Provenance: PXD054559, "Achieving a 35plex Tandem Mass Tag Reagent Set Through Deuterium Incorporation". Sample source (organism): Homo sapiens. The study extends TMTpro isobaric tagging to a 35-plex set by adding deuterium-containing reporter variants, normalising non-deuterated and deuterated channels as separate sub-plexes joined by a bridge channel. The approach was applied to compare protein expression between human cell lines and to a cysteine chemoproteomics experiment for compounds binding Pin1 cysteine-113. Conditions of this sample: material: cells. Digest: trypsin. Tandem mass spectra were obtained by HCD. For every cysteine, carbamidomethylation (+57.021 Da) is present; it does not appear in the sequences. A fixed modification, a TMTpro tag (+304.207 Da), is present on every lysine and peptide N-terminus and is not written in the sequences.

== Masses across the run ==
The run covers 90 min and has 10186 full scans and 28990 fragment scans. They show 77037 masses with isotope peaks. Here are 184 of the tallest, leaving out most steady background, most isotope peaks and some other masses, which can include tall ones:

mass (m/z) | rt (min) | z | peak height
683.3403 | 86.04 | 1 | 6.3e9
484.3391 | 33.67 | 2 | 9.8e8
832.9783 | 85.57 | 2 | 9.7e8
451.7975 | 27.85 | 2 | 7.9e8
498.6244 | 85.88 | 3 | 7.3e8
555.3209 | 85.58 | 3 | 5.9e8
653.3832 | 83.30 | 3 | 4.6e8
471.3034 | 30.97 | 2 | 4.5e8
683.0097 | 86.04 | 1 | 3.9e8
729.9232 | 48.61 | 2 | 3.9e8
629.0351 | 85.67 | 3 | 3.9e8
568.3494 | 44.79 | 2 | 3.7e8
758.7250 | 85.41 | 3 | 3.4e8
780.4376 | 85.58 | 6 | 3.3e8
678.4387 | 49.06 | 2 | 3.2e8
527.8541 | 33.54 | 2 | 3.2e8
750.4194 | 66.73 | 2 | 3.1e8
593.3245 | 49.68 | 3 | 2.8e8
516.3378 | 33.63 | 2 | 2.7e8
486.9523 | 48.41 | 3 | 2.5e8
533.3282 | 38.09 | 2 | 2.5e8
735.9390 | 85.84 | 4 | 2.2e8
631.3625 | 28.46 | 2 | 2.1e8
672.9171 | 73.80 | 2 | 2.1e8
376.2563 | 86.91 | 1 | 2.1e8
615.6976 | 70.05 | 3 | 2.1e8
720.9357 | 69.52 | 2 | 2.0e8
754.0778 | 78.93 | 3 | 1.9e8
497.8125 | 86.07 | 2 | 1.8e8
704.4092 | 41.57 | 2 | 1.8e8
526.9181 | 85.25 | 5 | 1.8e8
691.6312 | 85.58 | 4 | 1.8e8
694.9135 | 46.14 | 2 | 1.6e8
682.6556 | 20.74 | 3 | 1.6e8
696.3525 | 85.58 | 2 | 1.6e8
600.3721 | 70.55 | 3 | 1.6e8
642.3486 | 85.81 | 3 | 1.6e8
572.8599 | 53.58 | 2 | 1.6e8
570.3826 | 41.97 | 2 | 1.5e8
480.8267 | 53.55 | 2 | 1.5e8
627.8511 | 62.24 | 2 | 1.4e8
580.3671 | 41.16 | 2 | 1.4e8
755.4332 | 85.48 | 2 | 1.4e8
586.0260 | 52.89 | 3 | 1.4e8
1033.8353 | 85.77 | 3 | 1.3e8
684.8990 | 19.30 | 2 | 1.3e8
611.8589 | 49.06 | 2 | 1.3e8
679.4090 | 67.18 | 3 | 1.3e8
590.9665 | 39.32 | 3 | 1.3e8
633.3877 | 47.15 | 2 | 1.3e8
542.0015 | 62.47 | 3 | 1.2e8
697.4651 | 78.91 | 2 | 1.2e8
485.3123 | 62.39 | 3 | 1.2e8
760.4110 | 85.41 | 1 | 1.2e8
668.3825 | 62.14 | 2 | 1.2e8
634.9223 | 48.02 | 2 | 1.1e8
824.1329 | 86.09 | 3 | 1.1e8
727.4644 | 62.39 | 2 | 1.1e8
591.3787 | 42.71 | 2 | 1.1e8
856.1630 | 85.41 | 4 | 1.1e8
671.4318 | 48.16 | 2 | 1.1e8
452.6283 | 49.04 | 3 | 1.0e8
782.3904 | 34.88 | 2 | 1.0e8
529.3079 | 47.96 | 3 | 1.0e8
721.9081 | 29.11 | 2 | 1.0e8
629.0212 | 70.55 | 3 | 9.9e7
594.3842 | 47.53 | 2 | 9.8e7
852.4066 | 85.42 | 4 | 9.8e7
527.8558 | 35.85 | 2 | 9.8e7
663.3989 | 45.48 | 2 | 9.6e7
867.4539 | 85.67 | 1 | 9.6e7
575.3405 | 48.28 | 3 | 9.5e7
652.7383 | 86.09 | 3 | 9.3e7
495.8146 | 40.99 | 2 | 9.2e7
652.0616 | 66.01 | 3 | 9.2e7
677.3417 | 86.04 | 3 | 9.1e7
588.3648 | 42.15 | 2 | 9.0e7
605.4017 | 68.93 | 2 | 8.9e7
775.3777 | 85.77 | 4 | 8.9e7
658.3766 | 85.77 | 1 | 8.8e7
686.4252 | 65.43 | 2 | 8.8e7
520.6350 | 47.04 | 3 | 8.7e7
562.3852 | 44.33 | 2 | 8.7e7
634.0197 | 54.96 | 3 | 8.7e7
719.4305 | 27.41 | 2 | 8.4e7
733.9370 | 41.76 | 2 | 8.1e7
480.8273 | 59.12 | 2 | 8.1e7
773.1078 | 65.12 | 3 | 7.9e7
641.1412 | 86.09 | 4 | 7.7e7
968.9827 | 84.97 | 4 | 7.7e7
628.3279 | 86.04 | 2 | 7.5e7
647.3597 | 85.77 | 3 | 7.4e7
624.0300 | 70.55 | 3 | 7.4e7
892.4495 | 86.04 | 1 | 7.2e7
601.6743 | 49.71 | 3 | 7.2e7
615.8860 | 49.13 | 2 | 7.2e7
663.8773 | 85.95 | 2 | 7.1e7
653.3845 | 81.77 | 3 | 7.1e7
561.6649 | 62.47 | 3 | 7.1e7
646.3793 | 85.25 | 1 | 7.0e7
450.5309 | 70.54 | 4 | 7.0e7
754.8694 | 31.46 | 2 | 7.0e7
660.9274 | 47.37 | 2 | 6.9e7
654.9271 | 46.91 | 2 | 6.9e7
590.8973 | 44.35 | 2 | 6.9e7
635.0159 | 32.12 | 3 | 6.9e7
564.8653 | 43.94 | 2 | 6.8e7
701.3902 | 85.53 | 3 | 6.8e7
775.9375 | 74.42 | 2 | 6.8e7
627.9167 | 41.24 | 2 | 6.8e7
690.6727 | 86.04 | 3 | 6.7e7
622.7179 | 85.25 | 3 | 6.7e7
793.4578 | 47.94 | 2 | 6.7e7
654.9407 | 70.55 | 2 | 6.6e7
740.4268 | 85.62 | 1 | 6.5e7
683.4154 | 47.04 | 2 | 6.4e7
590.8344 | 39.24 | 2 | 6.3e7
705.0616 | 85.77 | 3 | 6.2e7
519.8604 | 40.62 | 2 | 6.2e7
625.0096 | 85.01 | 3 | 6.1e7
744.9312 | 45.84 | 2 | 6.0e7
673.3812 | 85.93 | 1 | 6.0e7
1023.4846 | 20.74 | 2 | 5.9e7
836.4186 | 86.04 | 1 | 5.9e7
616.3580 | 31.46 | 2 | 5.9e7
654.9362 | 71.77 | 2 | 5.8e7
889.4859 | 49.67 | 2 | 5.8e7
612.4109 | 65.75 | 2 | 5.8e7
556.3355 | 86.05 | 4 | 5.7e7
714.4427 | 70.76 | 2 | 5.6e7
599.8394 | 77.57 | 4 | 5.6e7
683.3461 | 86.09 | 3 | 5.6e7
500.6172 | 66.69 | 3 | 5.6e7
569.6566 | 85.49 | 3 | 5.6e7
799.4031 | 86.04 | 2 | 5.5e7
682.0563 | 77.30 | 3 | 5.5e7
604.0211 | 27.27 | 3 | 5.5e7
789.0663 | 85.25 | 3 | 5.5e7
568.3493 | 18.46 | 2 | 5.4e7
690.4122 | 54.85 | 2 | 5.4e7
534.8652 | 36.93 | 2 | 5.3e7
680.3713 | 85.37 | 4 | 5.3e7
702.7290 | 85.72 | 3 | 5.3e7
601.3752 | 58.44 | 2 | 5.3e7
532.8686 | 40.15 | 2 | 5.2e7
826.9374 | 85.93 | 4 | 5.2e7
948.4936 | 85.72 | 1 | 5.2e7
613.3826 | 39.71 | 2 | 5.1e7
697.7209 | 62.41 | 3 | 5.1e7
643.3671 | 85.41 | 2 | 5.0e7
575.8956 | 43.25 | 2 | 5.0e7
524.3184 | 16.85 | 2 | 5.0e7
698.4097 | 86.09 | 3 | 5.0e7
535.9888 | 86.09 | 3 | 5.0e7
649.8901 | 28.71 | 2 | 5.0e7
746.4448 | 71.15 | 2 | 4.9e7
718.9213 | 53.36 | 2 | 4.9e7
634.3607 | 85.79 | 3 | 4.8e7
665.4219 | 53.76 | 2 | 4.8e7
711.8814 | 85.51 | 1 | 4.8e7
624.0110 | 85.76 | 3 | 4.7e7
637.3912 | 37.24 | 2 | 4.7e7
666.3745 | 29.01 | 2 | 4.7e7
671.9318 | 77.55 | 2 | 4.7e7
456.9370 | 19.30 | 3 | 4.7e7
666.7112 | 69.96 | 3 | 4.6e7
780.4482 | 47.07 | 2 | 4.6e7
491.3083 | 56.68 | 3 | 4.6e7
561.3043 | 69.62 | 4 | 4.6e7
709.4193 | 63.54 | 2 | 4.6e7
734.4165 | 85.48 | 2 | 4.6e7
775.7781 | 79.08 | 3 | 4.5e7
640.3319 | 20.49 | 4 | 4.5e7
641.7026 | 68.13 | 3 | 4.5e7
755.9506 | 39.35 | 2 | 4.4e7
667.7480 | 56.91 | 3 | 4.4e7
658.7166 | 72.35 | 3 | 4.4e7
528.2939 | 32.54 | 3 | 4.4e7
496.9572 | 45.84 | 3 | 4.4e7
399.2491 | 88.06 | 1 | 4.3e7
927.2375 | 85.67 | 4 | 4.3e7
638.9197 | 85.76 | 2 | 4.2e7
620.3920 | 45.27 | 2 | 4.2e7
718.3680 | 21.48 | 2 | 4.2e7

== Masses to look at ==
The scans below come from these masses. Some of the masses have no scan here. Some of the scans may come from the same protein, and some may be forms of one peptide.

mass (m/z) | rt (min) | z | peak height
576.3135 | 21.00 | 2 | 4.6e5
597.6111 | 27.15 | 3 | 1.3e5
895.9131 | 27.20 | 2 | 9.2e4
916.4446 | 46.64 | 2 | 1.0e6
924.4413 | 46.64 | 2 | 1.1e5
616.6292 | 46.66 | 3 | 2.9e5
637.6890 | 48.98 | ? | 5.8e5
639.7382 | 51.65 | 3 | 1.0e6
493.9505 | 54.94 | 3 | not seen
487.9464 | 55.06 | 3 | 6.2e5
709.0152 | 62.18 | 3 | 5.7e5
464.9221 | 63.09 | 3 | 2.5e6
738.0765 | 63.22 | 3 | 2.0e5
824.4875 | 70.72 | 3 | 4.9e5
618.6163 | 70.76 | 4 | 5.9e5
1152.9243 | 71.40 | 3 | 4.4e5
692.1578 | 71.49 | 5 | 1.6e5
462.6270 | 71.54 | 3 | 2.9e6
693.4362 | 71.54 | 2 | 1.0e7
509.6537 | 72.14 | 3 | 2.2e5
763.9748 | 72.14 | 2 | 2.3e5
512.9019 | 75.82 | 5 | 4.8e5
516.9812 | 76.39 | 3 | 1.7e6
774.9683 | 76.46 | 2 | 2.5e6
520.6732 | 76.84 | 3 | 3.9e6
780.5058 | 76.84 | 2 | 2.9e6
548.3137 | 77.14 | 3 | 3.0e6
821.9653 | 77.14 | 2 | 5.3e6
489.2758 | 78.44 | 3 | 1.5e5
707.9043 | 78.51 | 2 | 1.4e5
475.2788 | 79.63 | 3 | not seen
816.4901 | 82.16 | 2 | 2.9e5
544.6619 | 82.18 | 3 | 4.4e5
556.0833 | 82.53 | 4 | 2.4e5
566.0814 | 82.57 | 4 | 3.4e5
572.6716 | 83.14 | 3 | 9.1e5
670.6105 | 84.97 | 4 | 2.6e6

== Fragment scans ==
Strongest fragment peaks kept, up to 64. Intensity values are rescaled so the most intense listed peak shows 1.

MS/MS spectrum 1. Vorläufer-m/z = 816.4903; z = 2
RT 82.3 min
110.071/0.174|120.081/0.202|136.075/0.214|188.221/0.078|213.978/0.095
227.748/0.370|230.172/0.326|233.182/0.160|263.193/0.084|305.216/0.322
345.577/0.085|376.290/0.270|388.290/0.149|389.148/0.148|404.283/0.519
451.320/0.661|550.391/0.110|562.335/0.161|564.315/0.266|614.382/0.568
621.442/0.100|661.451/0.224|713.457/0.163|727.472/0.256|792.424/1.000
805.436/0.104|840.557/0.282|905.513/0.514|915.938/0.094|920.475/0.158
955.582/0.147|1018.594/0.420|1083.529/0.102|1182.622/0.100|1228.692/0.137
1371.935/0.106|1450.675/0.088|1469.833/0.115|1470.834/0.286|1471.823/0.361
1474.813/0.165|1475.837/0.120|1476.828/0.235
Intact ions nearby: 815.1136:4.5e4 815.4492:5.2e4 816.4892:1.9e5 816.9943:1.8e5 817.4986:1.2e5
Peak assignments: y1+ +K at 451.320, y2+ +Y at 614.382, y3+ +I at 727.472, y4+ +I at 840.557, y5+ +D at 955.582, y7+ +CL at 1228.692, b1+ +V at 404.283, b2+ +C at 564.315, b4+ +LD at 792.424, b5+ +I at 905.513, b6+ +I at 1018.594, a1+ at 376.290, int. CLD at 389.148, Y immonium at 136.075, intact tag at 305.216
Ranking:
* VCLDIIYK (99%)

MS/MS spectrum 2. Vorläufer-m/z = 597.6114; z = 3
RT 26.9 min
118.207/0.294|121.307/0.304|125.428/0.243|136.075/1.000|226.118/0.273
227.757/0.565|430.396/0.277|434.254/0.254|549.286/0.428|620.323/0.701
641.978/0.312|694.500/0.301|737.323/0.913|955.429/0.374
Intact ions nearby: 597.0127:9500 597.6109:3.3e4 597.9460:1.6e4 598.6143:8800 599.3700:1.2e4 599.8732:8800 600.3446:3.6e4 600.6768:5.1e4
Peak assignments: y6+ at 737.323, b1+ +E at 434.254, b2+ +D at 549.286, b3+ +A at 620.323, b6+ +YDG at 955.429, Y immonium at 136.075
Ranking:
* EDAYDGVTSENMR (90%)

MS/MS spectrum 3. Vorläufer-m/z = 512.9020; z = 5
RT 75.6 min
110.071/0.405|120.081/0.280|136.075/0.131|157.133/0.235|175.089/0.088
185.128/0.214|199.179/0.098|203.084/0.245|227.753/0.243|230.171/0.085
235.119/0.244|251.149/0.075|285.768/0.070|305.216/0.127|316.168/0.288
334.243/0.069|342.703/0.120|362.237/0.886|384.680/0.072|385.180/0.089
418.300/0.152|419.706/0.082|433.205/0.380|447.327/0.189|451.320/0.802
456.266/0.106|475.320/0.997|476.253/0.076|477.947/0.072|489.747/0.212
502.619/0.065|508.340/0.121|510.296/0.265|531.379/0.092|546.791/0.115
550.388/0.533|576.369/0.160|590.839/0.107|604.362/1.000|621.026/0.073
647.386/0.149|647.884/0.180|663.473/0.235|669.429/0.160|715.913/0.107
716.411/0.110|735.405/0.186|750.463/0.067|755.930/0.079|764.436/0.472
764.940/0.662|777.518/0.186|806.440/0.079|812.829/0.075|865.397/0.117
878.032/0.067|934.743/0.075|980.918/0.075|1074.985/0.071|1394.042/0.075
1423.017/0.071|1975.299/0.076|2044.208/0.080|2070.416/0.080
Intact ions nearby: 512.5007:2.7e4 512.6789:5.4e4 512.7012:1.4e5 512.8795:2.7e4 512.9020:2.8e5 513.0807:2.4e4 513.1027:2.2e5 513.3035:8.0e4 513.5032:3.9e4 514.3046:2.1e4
Peak assignments: y1+ +K at 451.320, y2+ +V at 550.388, y3+ +L at 663.473, y4+ +N at 777.518, y7++ +HEH at 590.839, y8++ +L at 647.386, y9++ +H at 715.913, y10++ +P at 764.436, b1+ +G at 362.237, b2+ +L at 475.320, b3+ +E at 604.362, b4+ +M at 735.405, b5+ +A at 806.440, y10-NH3++ at 755.930, a1+ at 334.243, a2+ at 447.327, a3+ at 576.369, int. AL-CO at 157.133, int. MA-CO at 175.089, int. AL at 185.128, int. MA at 203.084, int. PH at 235.119, int. HL at 251.149, int. MAL at 316.168, H immonium at 110.071, intact tag at 305.216, y8++ isotope at 647.884, y9++ isotope at 716.411, y10++ isotope at 764.940
Ranking:
* GLEMALLPHLHEHNLVK via the M+1 peak (99%)

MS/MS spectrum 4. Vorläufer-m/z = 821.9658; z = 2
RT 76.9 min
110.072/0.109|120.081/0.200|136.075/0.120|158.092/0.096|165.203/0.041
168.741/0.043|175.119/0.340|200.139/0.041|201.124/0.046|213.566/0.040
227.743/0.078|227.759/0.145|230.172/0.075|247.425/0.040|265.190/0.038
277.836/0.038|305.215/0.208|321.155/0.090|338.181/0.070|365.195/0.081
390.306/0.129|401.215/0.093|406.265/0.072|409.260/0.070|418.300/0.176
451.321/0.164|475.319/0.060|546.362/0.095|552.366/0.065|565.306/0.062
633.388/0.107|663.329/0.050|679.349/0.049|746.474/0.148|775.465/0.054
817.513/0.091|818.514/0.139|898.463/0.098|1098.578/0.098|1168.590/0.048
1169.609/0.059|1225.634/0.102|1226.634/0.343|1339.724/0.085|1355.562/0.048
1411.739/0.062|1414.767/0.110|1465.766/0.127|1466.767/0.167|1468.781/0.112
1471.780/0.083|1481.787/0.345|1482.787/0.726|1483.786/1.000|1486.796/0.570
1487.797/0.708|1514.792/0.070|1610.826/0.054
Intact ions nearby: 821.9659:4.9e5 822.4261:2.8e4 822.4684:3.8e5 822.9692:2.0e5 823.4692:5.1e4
Peak assignments: y1+ +R at 175.119, y2+ +Y at 338.181, y4+ +NI at 565.306, y5+ +N at 679.349, y10+ at 1168.590, y11+ +G at 1225.634, b1+ +L at 418.300, b2+ +G at 475.319, b3+ +A at 546.362, b4+ +S at 633.388, b5+ +L at 746.474, b6+ +A at 817.513, y1-NH3+ at 158.092, y2-NH3+ at 321.155, a1+ at 390.306, F immonium at 120.081, Y immonium at 136.075, intact tag at 305.215
Ranking:
* LGASLAFNNIYR (99%)

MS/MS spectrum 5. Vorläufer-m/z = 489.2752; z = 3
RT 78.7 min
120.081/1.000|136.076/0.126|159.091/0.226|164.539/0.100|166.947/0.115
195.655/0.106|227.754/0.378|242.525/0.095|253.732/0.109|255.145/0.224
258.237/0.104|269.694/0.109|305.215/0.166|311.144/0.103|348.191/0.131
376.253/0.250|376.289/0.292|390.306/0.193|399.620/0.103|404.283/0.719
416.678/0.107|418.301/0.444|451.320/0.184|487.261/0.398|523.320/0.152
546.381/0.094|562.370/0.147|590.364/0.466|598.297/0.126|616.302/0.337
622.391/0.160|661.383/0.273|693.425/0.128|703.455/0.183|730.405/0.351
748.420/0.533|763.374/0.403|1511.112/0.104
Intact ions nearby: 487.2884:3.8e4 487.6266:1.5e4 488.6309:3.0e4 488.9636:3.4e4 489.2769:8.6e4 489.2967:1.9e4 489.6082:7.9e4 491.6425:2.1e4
Peak assignments: y4+ at 487.261, y5+ +E at 616.302, y6+ +F at 763.374, b1+ +V at 404.283, b2+ +W at 590.364, b3+ +L at 703.455, y2-NH3+ at 255.145, y5-H2O+ at 598.297, a1+ at 376.289, a2+ at 562.370, F immonium at 120.081, W immonium at 159.091, intact tag at 305.215
Ranking:
* VWLFETNPR (99%)

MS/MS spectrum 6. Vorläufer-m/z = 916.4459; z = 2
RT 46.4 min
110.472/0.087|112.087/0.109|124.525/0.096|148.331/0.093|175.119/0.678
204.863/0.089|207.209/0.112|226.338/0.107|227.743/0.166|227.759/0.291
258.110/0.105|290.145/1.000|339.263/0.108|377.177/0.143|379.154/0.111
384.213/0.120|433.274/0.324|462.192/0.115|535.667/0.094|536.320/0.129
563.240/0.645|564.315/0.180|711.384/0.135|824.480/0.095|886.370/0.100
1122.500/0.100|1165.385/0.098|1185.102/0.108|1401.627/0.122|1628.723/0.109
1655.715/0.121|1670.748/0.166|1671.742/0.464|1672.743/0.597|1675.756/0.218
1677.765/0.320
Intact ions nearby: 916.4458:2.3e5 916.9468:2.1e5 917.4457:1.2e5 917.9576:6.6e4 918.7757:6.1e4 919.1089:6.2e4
Peak assignments: y1+ +R at 175.119, y2+ +D at 290.145, y4+ +GD at 462.192, y5+ +T at 563.240, b1+ +Q at 433.274, b2+ +M at 564.315, b3+ +F at 711.384, b4+ +L at 824.480, a2+ at 536.320, R-NH3 immonium at 112.087
Ranking:
* QMFLTQTDTGDDR (99%)

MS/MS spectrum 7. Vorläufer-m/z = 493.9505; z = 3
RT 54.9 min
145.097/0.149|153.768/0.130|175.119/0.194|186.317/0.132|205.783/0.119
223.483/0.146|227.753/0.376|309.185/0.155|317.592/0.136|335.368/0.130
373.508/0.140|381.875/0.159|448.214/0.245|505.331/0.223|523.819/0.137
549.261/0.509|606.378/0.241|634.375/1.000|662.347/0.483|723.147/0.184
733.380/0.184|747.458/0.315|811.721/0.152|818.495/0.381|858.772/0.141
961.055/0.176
Peak assignments: y1+ +R at 175.119, y4+ +ASD at 448.214, y5+ +T at 549.261, y6+ +L at 662.347, y7+ +A at 733.380, b2+ +VT at 505.331, b3+ +E at 634.375, b4+ +L at 747.458, b5+ +A at 818.495, a3+ at 606.378
Ranking:
* VTELALTASDR (99%)

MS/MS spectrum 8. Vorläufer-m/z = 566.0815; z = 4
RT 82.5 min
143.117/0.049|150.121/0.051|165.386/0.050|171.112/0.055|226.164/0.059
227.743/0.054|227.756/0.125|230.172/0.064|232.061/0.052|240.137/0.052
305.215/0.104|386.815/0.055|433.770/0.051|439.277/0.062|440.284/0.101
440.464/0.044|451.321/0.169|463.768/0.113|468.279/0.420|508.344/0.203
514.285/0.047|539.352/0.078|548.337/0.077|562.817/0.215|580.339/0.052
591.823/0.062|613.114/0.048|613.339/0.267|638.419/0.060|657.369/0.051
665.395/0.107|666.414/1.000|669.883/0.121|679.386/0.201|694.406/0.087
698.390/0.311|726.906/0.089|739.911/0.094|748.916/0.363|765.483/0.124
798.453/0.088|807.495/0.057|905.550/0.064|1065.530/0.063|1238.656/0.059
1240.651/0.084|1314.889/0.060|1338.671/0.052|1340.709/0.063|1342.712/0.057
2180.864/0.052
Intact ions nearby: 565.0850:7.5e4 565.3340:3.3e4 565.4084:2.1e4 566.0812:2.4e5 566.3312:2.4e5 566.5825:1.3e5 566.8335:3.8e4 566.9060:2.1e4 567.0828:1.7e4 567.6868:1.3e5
Peak assignments: none
Ranking: no confident match

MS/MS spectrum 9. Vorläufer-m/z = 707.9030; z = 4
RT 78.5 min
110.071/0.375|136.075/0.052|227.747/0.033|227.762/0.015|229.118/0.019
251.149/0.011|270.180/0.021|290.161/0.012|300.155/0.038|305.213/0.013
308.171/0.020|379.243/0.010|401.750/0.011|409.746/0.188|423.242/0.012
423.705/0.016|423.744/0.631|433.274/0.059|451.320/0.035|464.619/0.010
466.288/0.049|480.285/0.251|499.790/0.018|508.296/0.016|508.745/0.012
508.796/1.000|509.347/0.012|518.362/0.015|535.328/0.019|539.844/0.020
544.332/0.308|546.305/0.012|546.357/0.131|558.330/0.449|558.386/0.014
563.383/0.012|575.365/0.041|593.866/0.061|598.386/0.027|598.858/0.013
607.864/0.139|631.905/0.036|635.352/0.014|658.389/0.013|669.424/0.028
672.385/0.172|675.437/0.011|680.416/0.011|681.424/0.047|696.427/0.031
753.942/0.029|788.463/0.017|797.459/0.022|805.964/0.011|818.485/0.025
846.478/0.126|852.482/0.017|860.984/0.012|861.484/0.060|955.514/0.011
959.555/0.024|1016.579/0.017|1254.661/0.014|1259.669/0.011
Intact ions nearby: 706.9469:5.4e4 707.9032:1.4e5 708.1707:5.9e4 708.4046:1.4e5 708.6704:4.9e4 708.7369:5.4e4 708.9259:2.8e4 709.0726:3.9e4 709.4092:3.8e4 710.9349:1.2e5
Peak assignments: y1+ +K at 451.320, y2+ +F at 598.386, y3+ +A at 669.424, b1+ +Q at 433.274, b2+ +I at 546.357, b6+ at 1016.579, b6++ at 508.796, b6-H2O++ at 499.790, a2+ at 518.362, int. VVA at 270.180, intact tag at 305.213
Ranking:
* QIENARM(+15.99)FGIPVVVAVN(+0.98)AFK (40%)
* another sequence or form (60%)

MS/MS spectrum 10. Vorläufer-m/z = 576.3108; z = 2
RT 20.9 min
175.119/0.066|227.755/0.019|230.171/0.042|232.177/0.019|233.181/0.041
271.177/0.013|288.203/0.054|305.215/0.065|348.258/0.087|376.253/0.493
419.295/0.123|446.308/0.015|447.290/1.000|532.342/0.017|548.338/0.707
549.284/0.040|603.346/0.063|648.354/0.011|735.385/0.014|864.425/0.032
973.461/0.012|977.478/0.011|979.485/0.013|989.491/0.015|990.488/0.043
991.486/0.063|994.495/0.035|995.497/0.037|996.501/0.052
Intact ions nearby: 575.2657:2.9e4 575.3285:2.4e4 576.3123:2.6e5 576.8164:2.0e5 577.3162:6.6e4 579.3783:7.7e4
Peak assignments: y1+ +R at 175.119, y2+ +L at 288.203, y5+ +VSE at 603.346, b2+ +ED at 549.284, b3+ +V at 648.354, b4+ +S at 735.385, b5+ +E at 864.425, y2-NH3+ at 271.177, intact tag at 305.215
Ranking:
* EDVSELR (90%)

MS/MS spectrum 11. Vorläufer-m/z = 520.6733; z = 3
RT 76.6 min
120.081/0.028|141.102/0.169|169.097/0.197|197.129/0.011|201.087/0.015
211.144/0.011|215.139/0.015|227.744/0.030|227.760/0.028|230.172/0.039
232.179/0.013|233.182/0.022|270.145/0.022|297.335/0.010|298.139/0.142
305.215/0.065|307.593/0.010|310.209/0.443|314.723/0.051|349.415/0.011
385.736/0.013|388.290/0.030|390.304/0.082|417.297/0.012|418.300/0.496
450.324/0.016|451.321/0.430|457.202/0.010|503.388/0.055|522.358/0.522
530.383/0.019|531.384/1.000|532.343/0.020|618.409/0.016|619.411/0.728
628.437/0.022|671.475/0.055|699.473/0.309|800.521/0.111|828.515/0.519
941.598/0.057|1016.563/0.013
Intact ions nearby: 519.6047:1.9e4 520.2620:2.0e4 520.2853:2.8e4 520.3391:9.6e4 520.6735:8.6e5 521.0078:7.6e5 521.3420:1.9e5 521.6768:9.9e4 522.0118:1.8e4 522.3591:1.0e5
Peak assignments: y1+ +K at 451.321, y2+ +A at 522.358, y3+ +P at 619.411, y3++ at 310.209, b1+ +L at 418.300, b2+ +L at 531.384, b3+ +P at 628.437, b4+ +A at 699.473, b5+ +E at 828.515, b6+ +L at 941.598, a1+ at 390.304, a2+ at 503.388, a4+ at 671.475, a5+ at 800.521, int. PA-CO at 141.102, int. PA at 169.097, int. AE at 201.087, int. LP at 211.144, int. PAE at 298.139, intact tag at 305.215
Ranking:
* LLPAELPAK (99%)

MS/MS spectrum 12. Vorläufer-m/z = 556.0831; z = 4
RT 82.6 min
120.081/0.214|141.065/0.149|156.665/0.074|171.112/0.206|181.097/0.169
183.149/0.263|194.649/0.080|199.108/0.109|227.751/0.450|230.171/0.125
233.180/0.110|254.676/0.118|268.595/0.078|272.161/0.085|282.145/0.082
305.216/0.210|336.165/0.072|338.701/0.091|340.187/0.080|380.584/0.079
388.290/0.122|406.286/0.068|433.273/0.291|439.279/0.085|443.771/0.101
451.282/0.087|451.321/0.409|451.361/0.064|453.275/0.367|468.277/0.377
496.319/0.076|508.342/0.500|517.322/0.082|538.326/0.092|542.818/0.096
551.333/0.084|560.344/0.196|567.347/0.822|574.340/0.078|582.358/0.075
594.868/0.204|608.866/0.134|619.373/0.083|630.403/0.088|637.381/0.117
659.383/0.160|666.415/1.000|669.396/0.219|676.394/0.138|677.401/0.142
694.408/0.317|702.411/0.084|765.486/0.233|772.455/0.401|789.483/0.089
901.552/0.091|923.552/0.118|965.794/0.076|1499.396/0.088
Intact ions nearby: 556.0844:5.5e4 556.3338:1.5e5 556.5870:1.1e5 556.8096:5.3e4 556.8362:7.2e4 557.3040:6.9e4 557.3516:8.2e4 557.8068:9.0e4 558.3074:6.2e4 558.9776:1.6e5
Peak assignments: none
Ranking: no peptide assigned

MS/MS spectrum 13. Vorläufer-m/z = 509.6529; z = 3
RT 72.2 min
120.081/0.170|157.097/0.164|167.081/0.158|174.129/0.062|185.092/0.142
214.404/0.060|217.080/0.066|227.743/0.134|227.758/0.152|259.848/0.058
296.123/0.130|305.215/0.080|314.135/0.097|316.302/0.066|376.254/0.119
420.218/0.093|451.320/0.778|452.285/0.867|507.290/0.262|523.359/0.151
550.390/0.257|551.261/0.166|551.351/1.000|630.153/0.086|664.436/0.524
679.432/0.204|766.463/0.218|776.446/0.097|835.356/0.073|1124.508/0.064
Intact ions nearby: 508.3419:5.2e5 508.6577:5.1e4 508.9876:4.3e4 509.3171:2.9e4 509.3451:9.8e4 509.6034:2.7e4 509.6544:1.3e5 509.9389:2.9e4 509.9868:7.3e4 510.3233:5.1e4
Peak assignments: y1+ +K at 451.320, y2+ +V at 550.390, y3+ +E at 679.432, y4+ +S at 766.463, b1+ +F at 452.285, b2+ +V at 551.351, b3+ +I at 664.436, a2+ at 523.359, int. PS-CO at 157.097, int. PS-H2O at 167.081, int. PS at 185.092, int. SE at 217.080, int. PSE-H2O at 296.123, int. PSE at 314.135, F immonium at 120.081, intact tag at 305.215
Ranking:
* FVIPSEVK (99%)

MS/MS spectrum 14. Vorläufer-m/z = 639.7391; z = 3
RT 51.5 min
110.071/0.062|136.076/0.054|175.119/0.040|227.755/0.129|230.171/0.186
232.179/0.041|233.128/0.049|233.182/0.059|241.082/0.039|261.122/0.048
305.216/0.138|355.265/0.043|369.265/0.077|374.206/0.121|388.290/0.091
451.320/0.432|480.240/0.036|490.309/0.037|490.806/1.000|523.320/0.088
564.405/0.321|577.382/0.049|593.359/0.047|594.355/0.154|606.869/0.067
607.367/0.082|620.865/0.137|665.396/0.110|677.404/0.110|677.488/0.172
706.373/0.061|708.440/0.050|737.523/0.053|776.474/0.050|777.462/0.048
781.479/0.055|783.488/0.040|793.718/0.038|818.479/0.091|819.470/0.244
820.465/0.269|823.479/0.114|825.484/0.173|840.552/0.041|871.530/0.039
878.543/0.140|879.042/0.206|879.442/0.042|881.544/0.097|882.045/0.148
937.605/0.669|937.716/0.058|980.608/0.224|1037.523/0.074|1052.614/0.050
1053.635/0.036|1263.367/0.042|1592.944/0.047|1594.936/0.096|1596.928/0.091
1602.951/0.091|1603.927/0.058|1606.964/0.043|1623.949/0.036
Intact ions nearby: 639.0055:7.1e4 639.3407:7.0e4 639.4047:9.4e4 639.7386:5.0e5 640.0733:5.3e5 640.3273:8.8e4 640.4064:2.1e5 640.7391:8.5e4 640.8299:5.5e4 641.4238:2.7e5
Peak assignments: y1+ +K at 451.320, y2+ +L at 564.405, y3+ +L at 677.488, y4+ +Y at 840.552, y5+ +P at 937.605, b1+ +K at 737.523, b1++ at 369.265, b3+ +QD at 980.608, b3++ at 490.806, b5++ +PY at 620.865, b6++ +L at 677.404, int. PY-CO at 233.128, int. PY at 261.122, int. PYL at 374.206, Y immonium at 136.076, intact tag at 305.216
Ranking:
* KQDPYLLK (99%)

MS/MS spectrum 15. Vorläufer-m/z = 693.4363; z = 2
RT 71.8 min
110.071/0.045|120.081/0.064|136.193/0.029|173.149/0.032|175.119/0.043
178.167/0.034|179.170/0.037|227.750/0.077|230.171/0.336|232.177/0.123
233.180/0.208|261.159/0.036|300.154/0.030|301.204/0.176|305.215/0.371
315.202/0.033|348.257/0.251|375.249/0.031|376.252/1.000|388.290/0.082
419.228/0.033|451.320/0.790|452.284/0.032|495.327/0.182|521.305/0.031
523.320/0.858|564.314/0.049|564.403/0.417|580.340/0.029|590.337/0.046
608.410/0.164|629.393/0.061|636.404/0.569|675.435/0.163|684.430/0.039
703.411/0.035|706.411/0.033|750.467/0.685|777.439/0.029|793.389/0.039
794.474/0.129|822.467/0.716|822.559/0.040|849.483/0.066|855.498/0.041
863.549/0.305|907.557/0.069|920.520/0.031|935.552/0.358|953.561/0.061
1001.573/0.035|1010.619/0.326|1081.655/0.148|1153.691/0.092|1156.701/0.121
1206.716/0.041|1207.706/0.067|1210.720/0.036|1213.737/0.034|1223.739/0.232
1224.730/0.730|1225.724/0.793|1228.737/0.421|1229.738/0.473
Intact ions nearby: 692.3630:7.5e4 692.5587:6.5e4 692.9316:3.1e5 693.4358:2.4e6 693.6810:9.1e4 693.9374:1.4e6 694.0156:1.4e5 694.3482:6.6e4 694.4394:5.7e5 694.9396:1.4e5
Peak assignments: y1+ +K at 451.320, y2+ +L at 564.403, y4+ +GE at 750.467, y5+ +L at 863.549, y6+ +F at 1010.619, b1+ +A at 376.252, b2+ +F at 523.320, b3+ +L at 636.404, b5+ +GE at 822.467, b6+ +L at 935.552, y3-H2O+ at 675.435, a1+ at 348.257, a2+ at 495.327, a3+ at 608.410, a5+ at 794.474, a6+ at 907.557, precursor-H2O++ at 684.430, int. FL at 261.159, int. LGE at 300.154, F immonium at 120.081, intact tag at 305.215
Ranking:
* AFLGELK (90%)

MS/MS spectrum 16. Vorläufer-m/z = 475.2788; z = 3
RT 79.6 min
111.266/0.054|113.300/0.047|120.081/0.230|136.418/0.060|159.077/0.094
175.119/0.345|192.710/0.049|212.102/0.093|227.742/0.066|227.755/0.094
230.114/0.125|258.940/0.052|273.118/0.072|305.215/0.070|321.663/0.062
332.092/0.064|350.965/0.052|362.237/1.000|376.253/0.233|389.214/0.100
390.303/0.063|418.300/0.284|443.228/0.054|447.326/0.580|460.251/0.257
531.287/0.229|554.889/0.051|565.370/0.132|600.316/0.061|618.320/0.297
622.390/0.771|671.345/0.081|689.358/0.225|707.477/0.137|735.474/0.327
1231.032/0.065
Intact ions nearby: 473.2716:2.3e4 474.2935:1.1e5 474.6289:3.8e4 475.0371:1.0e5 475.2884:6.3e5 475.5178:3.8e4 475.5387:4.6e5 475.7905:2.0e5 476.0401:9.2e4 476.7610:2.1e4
Peak assignments: y1+ +R at 175.119, y3+ +VD at 389.214, y4+ +A at 460.251, y5+ +A at 531.287, y6+ +S at 618.320, y7+ +A at 689.358, b1+ +L at 418.300, b2+ +F at 565.370, b3+ +G at 622.390, b4+ +L at 735.474, y2-NH3+ at 273.118, y4-NH3+ at 443.228, y6-H2O+ at 600.316, y7-H2O+ at 671.345, a1+ at 390.303, a4+ at 707.477, int. AS at 159.077, int. ASA-H2O at 212.102, int. ASA at 230.114, F immonium at 120.081, intact tag at 305.215
Ranking:
* LFGLASAAVDR (99%)

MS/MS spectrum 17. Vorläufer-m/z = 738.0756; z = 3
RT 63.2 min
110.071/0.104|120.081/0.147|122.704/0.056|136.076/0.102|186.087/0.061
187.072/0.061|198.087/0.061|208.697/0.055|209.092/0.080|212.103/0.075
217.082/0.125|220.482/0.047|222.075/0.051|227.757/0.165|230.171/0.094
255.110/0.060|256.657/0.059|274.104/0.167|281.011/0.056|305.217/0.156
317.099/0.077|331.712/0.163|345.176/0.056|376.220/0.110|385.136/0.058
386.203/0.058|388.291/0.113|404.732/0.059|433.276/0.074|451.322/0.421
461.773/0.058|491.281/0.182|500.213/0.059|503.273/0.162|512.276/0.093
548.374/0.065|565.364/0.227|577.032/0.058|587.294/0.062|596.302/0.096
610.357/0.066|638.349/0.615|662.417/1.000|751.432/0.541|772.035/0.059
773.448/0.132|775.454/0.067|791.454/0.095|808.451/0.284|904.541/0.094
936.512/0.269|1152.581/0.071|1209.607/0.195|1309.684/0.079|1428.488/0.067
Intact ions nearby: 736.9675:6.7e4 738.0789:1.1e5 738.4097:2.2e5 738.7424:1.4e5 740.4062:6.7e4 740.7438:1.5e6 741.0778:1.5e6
Peak assignments: y1+ +K at 451.322, y2+ +N at 565.364, y3+ +P at 662.417, y3++ at 331.712, y4+ +E at 791.454, y5+ +I at 904.541, b2+ +GE at 491.281, b3+ +F at 638.349, b4+ +L at 751.432, b5+ +G at 808.451, b6+ +Q at 936.512, b8+ +SE at 1152.581, b9+ +G at 1209.607, y4-H2O+ at 773.448, a3+ at 610.357, int. GQ at 186.087, int. EG at 187.072, int. PN at 212.103, int. SE at 217.082, int. SEG at 274.104, int. LGQS at 386.203, F immonium at 120.081, intact tag at 305.217
Ranking:
* GEFLGQSEGVIEPNK (99%)

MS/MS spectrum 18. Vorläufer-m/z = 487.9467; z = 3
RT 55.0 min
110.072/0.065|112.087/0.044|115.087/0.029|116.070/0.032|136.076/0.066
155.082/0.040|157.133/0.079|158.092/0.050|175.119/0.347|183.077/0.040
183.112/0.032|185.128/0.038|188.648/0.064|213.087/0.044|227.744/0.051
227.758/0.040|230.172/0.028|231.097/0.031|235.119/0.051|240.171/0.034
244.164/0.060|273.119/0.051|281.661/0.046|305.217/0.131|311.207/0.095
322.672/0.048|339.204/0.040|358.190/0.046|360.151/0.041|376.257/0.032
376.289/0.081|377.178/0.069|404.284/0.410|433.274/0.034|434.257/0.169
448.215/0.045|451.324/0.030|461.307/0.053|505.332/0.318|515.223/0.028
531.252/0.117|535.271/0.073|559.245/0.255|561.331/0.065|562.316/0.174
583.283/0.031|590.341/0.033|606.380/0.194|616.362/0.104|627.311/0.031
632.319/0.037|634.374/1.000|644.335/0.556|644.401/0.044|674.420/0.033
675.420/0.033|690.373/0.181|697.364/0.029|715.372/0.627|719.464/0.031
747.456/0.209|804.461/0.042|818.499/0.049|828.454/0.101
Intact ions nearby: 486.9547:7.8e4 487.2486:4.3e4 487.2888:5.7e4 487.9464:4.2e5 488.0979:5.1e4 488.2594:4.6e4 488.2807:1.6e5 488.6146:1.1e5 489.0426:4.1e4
Against scan 7, this peptide measures about 18.01 Da lighter. The peaks in common include scan 7's b2+, b3+, b4+, b5+, y1+ and y4+. Shifted by that mass: that scan's y5+ to 531.252, y6+ to 644.335, y7+ to 715.372.
Peak assignments: y1+ +R at 175.119, y3+ +SD at 377.178, y4+ +A at 448.215, y5+ +T(-18.01) at 531.252, y6+ +L at 644.335, y6++ at 322.672, y7+ +A at 715.372, y7++ at 358.190, y8+ +L at 828.454, b1+ +V at 404.284, b2+ +T at 505.332, b3+ +E at 634.374, b4+ +L at 747.456, b5+ +A at 818.499, y1-NH3+ at 158.092, y2-NH3+ at 273.119, y3-NH3+ at 360.151, y6-NH3+ at 627.311, y7-H2O+ at 697.364, b3-H2O+ at 616.362, a1+ at 376.289, a3+ at 606.380, a4+ at 719.464, int. T(-18.01)A at 155.082, int. LA-CO at 157.133, int. LA at 185.128, int. TE-H2O at 213.087, int. TE at 231.097, int. ALT(-18.01)A at 339.204, R-NH3 immonium at 112.087, intact tag at 305.217
Ranking:
* VTELALT(-18.01)ASDR (90%)

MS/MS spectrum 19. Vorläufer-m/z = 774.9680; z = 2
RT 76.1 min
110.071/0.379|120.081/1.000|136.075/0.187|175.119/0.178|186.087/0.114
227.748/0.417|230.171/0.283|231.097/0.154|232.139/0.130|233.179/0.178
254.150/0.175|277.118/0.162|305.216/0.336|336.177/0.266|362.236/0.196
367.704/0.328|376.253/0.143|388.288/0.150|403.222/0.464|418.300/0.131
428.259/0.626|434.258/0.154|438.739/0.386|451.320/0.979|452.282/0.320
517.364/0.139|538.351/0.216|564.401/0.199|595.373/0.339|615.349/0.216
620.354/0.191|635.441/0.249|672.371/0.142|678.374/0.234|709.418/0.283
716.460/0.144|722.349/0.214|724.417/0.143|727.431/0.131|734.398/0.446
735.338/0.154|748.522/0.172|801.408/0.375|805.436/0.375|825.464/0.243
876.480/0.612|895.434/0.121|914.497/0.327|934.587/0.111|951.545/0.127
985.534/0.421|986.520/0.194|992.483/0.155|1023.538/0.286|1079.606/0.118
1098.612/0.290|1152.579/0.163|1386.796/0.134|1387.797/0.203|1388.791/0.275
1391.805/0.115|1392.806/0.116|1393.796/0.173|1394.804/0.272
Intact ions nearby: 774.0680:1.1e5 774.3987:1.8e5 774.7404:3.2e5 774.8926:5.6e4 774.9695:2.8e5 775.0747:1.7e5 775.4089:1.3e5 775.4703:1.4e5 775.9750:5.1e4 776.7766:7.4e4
Peak assignments: y1+ +K at 451.320, y2+ +L at 564.401, y3+ +A at 635.441, y4+ +L at 748.522, y6+ +GE at 934.587, b1+ +F at 452.282, b2+ +Y at 615.349, b3+ +G at 672.371, b4+ +E at 801.408, b5+ +L at 914.497, b6+ +A at 985.534, b7+ +L at 1098.612, F immonium at 120.081, Y immonium at 136.075, intact tag at 305.216
Ranking:
* FYGELALK (99%)

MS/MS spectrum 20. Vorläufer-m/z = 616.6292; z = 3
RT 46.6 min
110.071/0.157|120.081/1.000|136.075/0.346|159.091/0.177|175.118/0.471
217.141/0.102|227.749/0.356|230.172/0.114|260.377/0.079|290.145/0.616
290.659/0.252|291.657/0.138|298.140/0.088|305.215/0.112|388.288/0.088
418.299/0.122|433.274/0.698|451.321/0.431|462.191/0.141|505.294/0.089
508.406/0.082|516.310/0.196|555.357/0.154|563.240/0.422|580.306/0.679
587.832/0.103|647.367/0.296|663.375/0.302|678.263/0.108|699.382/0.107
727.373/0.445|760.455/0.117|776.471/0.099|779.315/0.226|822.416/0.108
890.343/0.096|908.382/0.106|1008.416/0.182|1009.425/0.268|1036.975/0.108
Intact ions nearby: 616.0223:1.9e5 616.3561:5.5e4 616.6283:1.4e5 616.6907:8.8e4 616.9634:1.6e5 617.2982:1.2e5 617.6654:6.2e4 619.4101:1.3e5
Compared with scan 6, the neutral mass is about 15.99 Da heavier. The peaks in common include that scan's b1+, y1+, y2+, y4+ and y5+. Shifted by that mass: scan 6's b2+ to 580.306, b3+ to 727.373.
Peak assignments: y1+ +R at 175.118, y2+ +D at 290.145, y4+ +GD at 462.191, y5+ +T at 563.240, y6+ +D at 678.263, y7+ +T at 779.315, y9+ +TQ at 1008.416, b1+ +Q at 433.274, b2+ +M(+15.99) at 580.306, b3+ +F at 727.373, y8-NH3+ at 890.343, b2-CH4SO+ at 516.310, b3-CH4SO+ at 663.375, a3+ at 699.382, F immonium at 120.081, intact tag at 305.215
Ranking:
* QM(+15.99)FLTQTDTGDDR (99%)

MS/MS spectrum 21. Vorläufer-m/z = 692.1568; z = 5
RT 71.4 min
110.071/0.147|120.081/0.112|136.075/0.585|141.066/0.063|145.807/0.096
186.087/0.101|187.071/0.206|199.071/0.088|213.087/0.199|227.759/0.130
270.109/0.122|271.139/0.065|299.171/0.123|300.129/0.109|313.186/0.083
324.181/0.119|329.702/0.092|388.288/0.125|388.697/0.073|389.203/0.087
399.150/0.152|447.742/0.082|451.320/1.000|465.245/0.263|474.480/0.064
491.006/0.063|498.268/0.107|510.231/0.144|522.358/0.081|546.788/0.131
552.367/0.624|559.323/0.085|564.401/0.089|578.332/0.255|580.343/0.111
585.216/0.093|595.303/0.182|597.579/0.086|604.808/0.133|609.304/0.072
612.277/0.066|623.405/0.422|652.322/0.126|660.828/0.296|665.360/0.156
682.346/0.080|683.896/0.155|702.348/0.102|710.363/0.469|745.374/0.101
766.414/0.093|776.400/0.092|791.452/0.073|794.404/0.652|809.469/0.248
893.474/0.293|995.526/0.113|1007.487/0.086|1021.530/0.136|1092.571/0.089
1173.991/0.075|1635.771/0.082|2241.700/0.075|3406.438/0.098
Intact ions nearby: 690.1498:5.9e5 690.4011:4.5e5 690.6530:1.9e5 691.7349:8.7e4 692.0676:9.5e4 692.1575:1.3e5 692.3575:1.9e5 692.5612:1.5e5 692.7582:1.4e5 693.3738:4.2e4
Peak assignments: y1+ +K at 451.320, y2+ +T at 552.367, y3+ +A at 623.405, y5+ +GE at 809.469, y7+ +GE at 995.526, y7++ at 498.268, b1+ +C at 465.245, b2+ +I at 578.332, b3+ +S at 665.360, b4+ +E at 794.404, b5+ +V at 893.474, b6+ +Q at 1021.530, b7+ +A at 1092.571, y5-H2O+ at 791.452, y9-H2O++ at 595.303, y10-H2O++ at 652.322, b4-H2O+ at 776.400, a4+ at 766.414, int. AN at 186.087, int. GE at 187.071, int. PD at 213.087, int. PDG at 270.109, int. VGN at 271.139, int. VQA at 299.171, int. ANN at 300.129, int. NVV at 313.186, int. PDGE at 399.150, int. PDGEGE at 585.216, Y immonium at 136.075
Ranking:
* CISEVQANNVVLGQYVGNPDGEGEATK (90%)

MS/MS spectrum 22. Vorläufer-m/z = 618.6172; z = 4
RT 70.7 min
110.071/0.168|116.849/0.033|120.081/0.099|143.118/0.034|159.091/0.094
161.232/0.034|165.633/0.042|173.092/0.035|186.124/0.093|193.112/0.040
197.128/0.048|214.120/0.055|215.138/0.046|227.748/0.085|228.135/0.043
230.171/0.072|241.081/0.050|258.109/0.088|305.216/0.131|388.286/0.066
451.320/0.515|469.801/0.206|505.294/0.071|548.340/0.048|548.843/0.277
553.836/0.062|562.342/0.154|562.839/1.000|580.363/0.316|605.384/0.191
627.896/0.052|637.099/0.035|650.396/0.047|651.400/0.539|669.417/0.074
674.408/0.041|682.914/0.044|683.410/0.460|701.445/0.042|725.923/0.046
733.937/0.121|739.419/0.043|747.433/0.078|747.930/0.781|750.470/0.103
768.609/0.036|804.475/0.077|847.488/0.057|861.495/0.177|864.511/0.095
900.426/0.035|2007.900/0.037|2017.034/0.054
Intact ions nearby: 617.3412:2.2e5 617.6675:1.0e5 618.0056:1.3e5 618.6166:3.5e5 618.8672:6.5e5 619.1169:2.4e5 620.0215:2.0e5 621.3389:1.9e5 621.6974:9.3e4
Peak assignments: y1+ +K at 451.320, y2+ +E at 580.363, y3+ +A at 651.400, y4+ +V at 750.470, y5+ +N at 864.511, b4++ at 469.801, b5++ +W at 562.839, b7++ +IQ at 683.410, b8++ +E at 747.930, b9++ +I at 804.475, b10++ +N at 861.495, y5-NH3+ at 847.488, b5-H2O++ at 553.836, b7-H2O++ at 674.408, b8-NH3++ at 739.419, int. NV-CO at 186.124, int. NV at 214.120, int. IN at 228.135, int. QE at 258.109, W immonium at 159.091, intact tag at 305.216
Ranking:
* KGGSWIQEINVAEK (99%)

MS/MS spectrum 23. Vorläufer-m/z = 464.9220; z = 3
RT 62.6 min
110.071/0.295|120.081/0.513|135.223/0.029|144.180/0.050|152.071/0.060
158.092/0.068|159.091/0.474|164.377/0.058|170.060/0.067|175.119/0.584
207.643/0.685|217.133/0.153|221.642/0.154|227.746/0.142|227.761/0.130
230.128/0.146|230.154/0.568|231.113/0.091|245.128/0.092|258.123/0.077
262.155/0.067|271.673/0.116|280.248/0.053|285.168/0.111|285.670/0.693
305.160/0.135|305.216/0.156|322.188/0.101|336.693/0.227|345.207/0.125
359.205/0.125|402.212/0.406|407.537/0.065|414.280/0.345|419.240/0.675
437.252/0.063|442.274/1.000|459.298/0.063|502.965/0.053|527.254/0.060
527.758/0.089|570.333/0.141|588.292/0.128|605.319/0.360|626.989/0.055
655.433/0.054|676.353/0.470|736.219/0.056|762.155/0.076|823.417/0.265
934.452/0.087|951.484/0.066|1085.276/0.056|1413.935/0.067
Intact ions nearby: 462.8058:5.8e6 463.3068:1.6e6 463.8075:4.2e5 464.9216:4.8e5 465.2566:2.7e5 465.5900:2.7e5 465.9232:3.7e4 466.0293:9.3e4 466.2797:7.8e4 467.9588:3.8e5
Peak assignments: y1+ +R at 175.119, y2+ +F at 322.188, y3+ +P at 419.240, y4+ +W at 605.319, y5+ +A at 676.353, y6+ +F at 823.417, y7+ +Q at 951.484, b1+ +H at 442.274, b1++ at 221.642, b2+ +Q at 570.333, b2++ at 285.670, b3++ +F at 359.205, y1-NH3+ at 158.092, y2-NH3+ at 305.160, y3-NH3+ at 402.212, y4-NH3+ at 588.292, y7-NH3+ at 934.452, a1+ at 414.280, int. PF-CO at 217.133, int. AW-CO at 230.128, int. PF at 245.128, int. AW at 258.123, H immonium at 110.071, F immonium at 120.081, W immonium at 159.091, intact tag at 305.216
Ranking:
* HQFAWPFR (99%)

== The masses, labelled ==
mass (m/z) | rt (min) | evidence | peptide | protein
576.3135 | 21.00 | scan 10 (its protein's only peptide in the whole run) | EDVSELR | MED28 (rests on one peptide)
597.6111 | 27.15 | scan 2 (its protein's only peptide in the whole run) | EDAYDGVTSENMR | TMEM106B (rests on one peptide)
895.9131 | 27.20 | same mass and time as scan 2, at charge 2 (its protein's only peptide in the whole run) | EDAYDGVTSENMR | TMEM106B (rests on one peptide)
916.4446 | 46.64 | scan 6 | QMFLTQTDTGDDR | PRKDC
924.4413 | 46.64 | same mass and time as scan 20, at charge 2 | QM(+15.99)FLTQTDTGDDR | PRKDC
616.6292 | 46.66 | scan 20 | QM(+15.99)FLTQTDTGDDR | PRKDC
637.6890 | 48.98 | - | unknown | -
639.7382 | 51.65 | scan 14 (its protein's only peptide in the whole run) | KQDPYLLK | TBL2 (rests on one peptide)
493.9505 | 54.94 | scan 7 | VTELALTASDR | PRKDC
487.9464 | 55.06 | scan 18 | VTELALT(-18.01)ASDR | PRKDC
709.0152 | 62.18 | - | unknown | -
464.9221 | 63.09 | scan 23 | HQFAWPFR | BRD2
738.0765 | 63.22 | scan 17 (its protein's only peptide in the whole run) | GEFLGQSEGVIEPNK | BLZF1 (rests on one peptide)
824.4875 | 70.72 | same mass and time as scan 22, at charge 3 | KGGSWIQEINVAEK | PRKDC
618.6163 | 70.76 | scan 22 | KGGSWIQEINVAEK | PRKDC
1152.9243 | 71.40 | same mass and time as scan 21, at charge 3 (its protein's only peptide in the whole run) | CISEVQANNVVLGQYVGNPDGEGEATK | G6PD (rests on one peptide)
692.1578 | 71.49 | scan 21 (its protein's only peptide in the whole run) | CISEVQANNVVLGQYVGNPDGEGEATK | G6PD (rests on one peptide)
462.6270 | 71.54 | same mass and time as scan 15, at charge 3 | AFLGELK | PRKDC
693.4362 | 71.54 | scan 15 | AFLGELK | PRKDC
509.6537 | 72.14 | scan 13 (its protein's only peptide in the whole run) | FVIPSEVK | BLTP3B (rests on one peptide)
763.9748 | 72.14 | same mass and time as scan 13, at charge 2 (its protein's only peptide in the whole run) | FVIPSEVK | BLTP3B (rests on one peptide)
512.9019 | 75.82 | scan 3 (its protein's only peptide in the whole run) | GLEMALLPHLHEHNLVK via the M+1 peak | COG7 (rests on one peptide)
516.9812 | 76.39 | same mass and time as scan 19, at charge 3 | FYGELALK | PRKDC
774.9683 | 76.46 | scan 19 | FYGELALK | PRKDC
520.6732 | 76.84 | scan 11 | LLPAELPAK | PRKDC
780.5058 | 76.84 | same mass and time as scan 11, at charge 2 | LLPAELPAK | PRKDC
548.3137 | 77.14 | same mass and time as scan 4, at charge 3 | LGASLAFNNIYR | PRKDC
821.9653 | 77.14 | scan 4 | LGASLAFNNIYR | PRKDC
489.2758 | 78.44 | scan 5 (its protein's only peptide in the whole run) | VWLFETNPR | LPCAT3 (rests on one peptide)
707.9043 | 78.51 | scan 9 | QIENARM(+15.99)FGIPVVVAVN(+0.98)AFK (only a guess) | MTHFD1, if the peptide is right
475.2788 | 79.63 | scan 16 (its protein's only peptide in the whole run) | LFGLASAAVDR | COG7 (rests on one peptide)
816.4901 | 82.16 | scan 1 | VCLDIIYK | PRKDC
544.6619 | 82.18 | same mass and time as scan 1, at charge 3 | VCLDIIYK | PRKDC
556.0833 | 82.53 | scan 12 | unknown | -
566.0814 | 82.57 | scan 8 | unknown | -
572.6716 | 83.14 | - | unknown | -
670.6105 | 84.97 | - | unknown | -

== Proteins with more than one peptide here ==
- Scans 1, 4, 6, 7, 11, 15, 18, 19, 20 and 22: 8 peptides of DNA-dependent protein kinase catalytic subunit (PRKDC, P78527). These scans cover residues 156-163, 199-205, 394-406, 914-924, 1076-1087, 2434-2441, 2900-2908 and 4023-4036 of its 4128 residues.
- Scans 3 and 16: 2 peptides of Conserved oligomeric Golgi complex subunit 7 (COG7, P83436). These scans cover residues 327-343 and 398-408 of its 770 residues.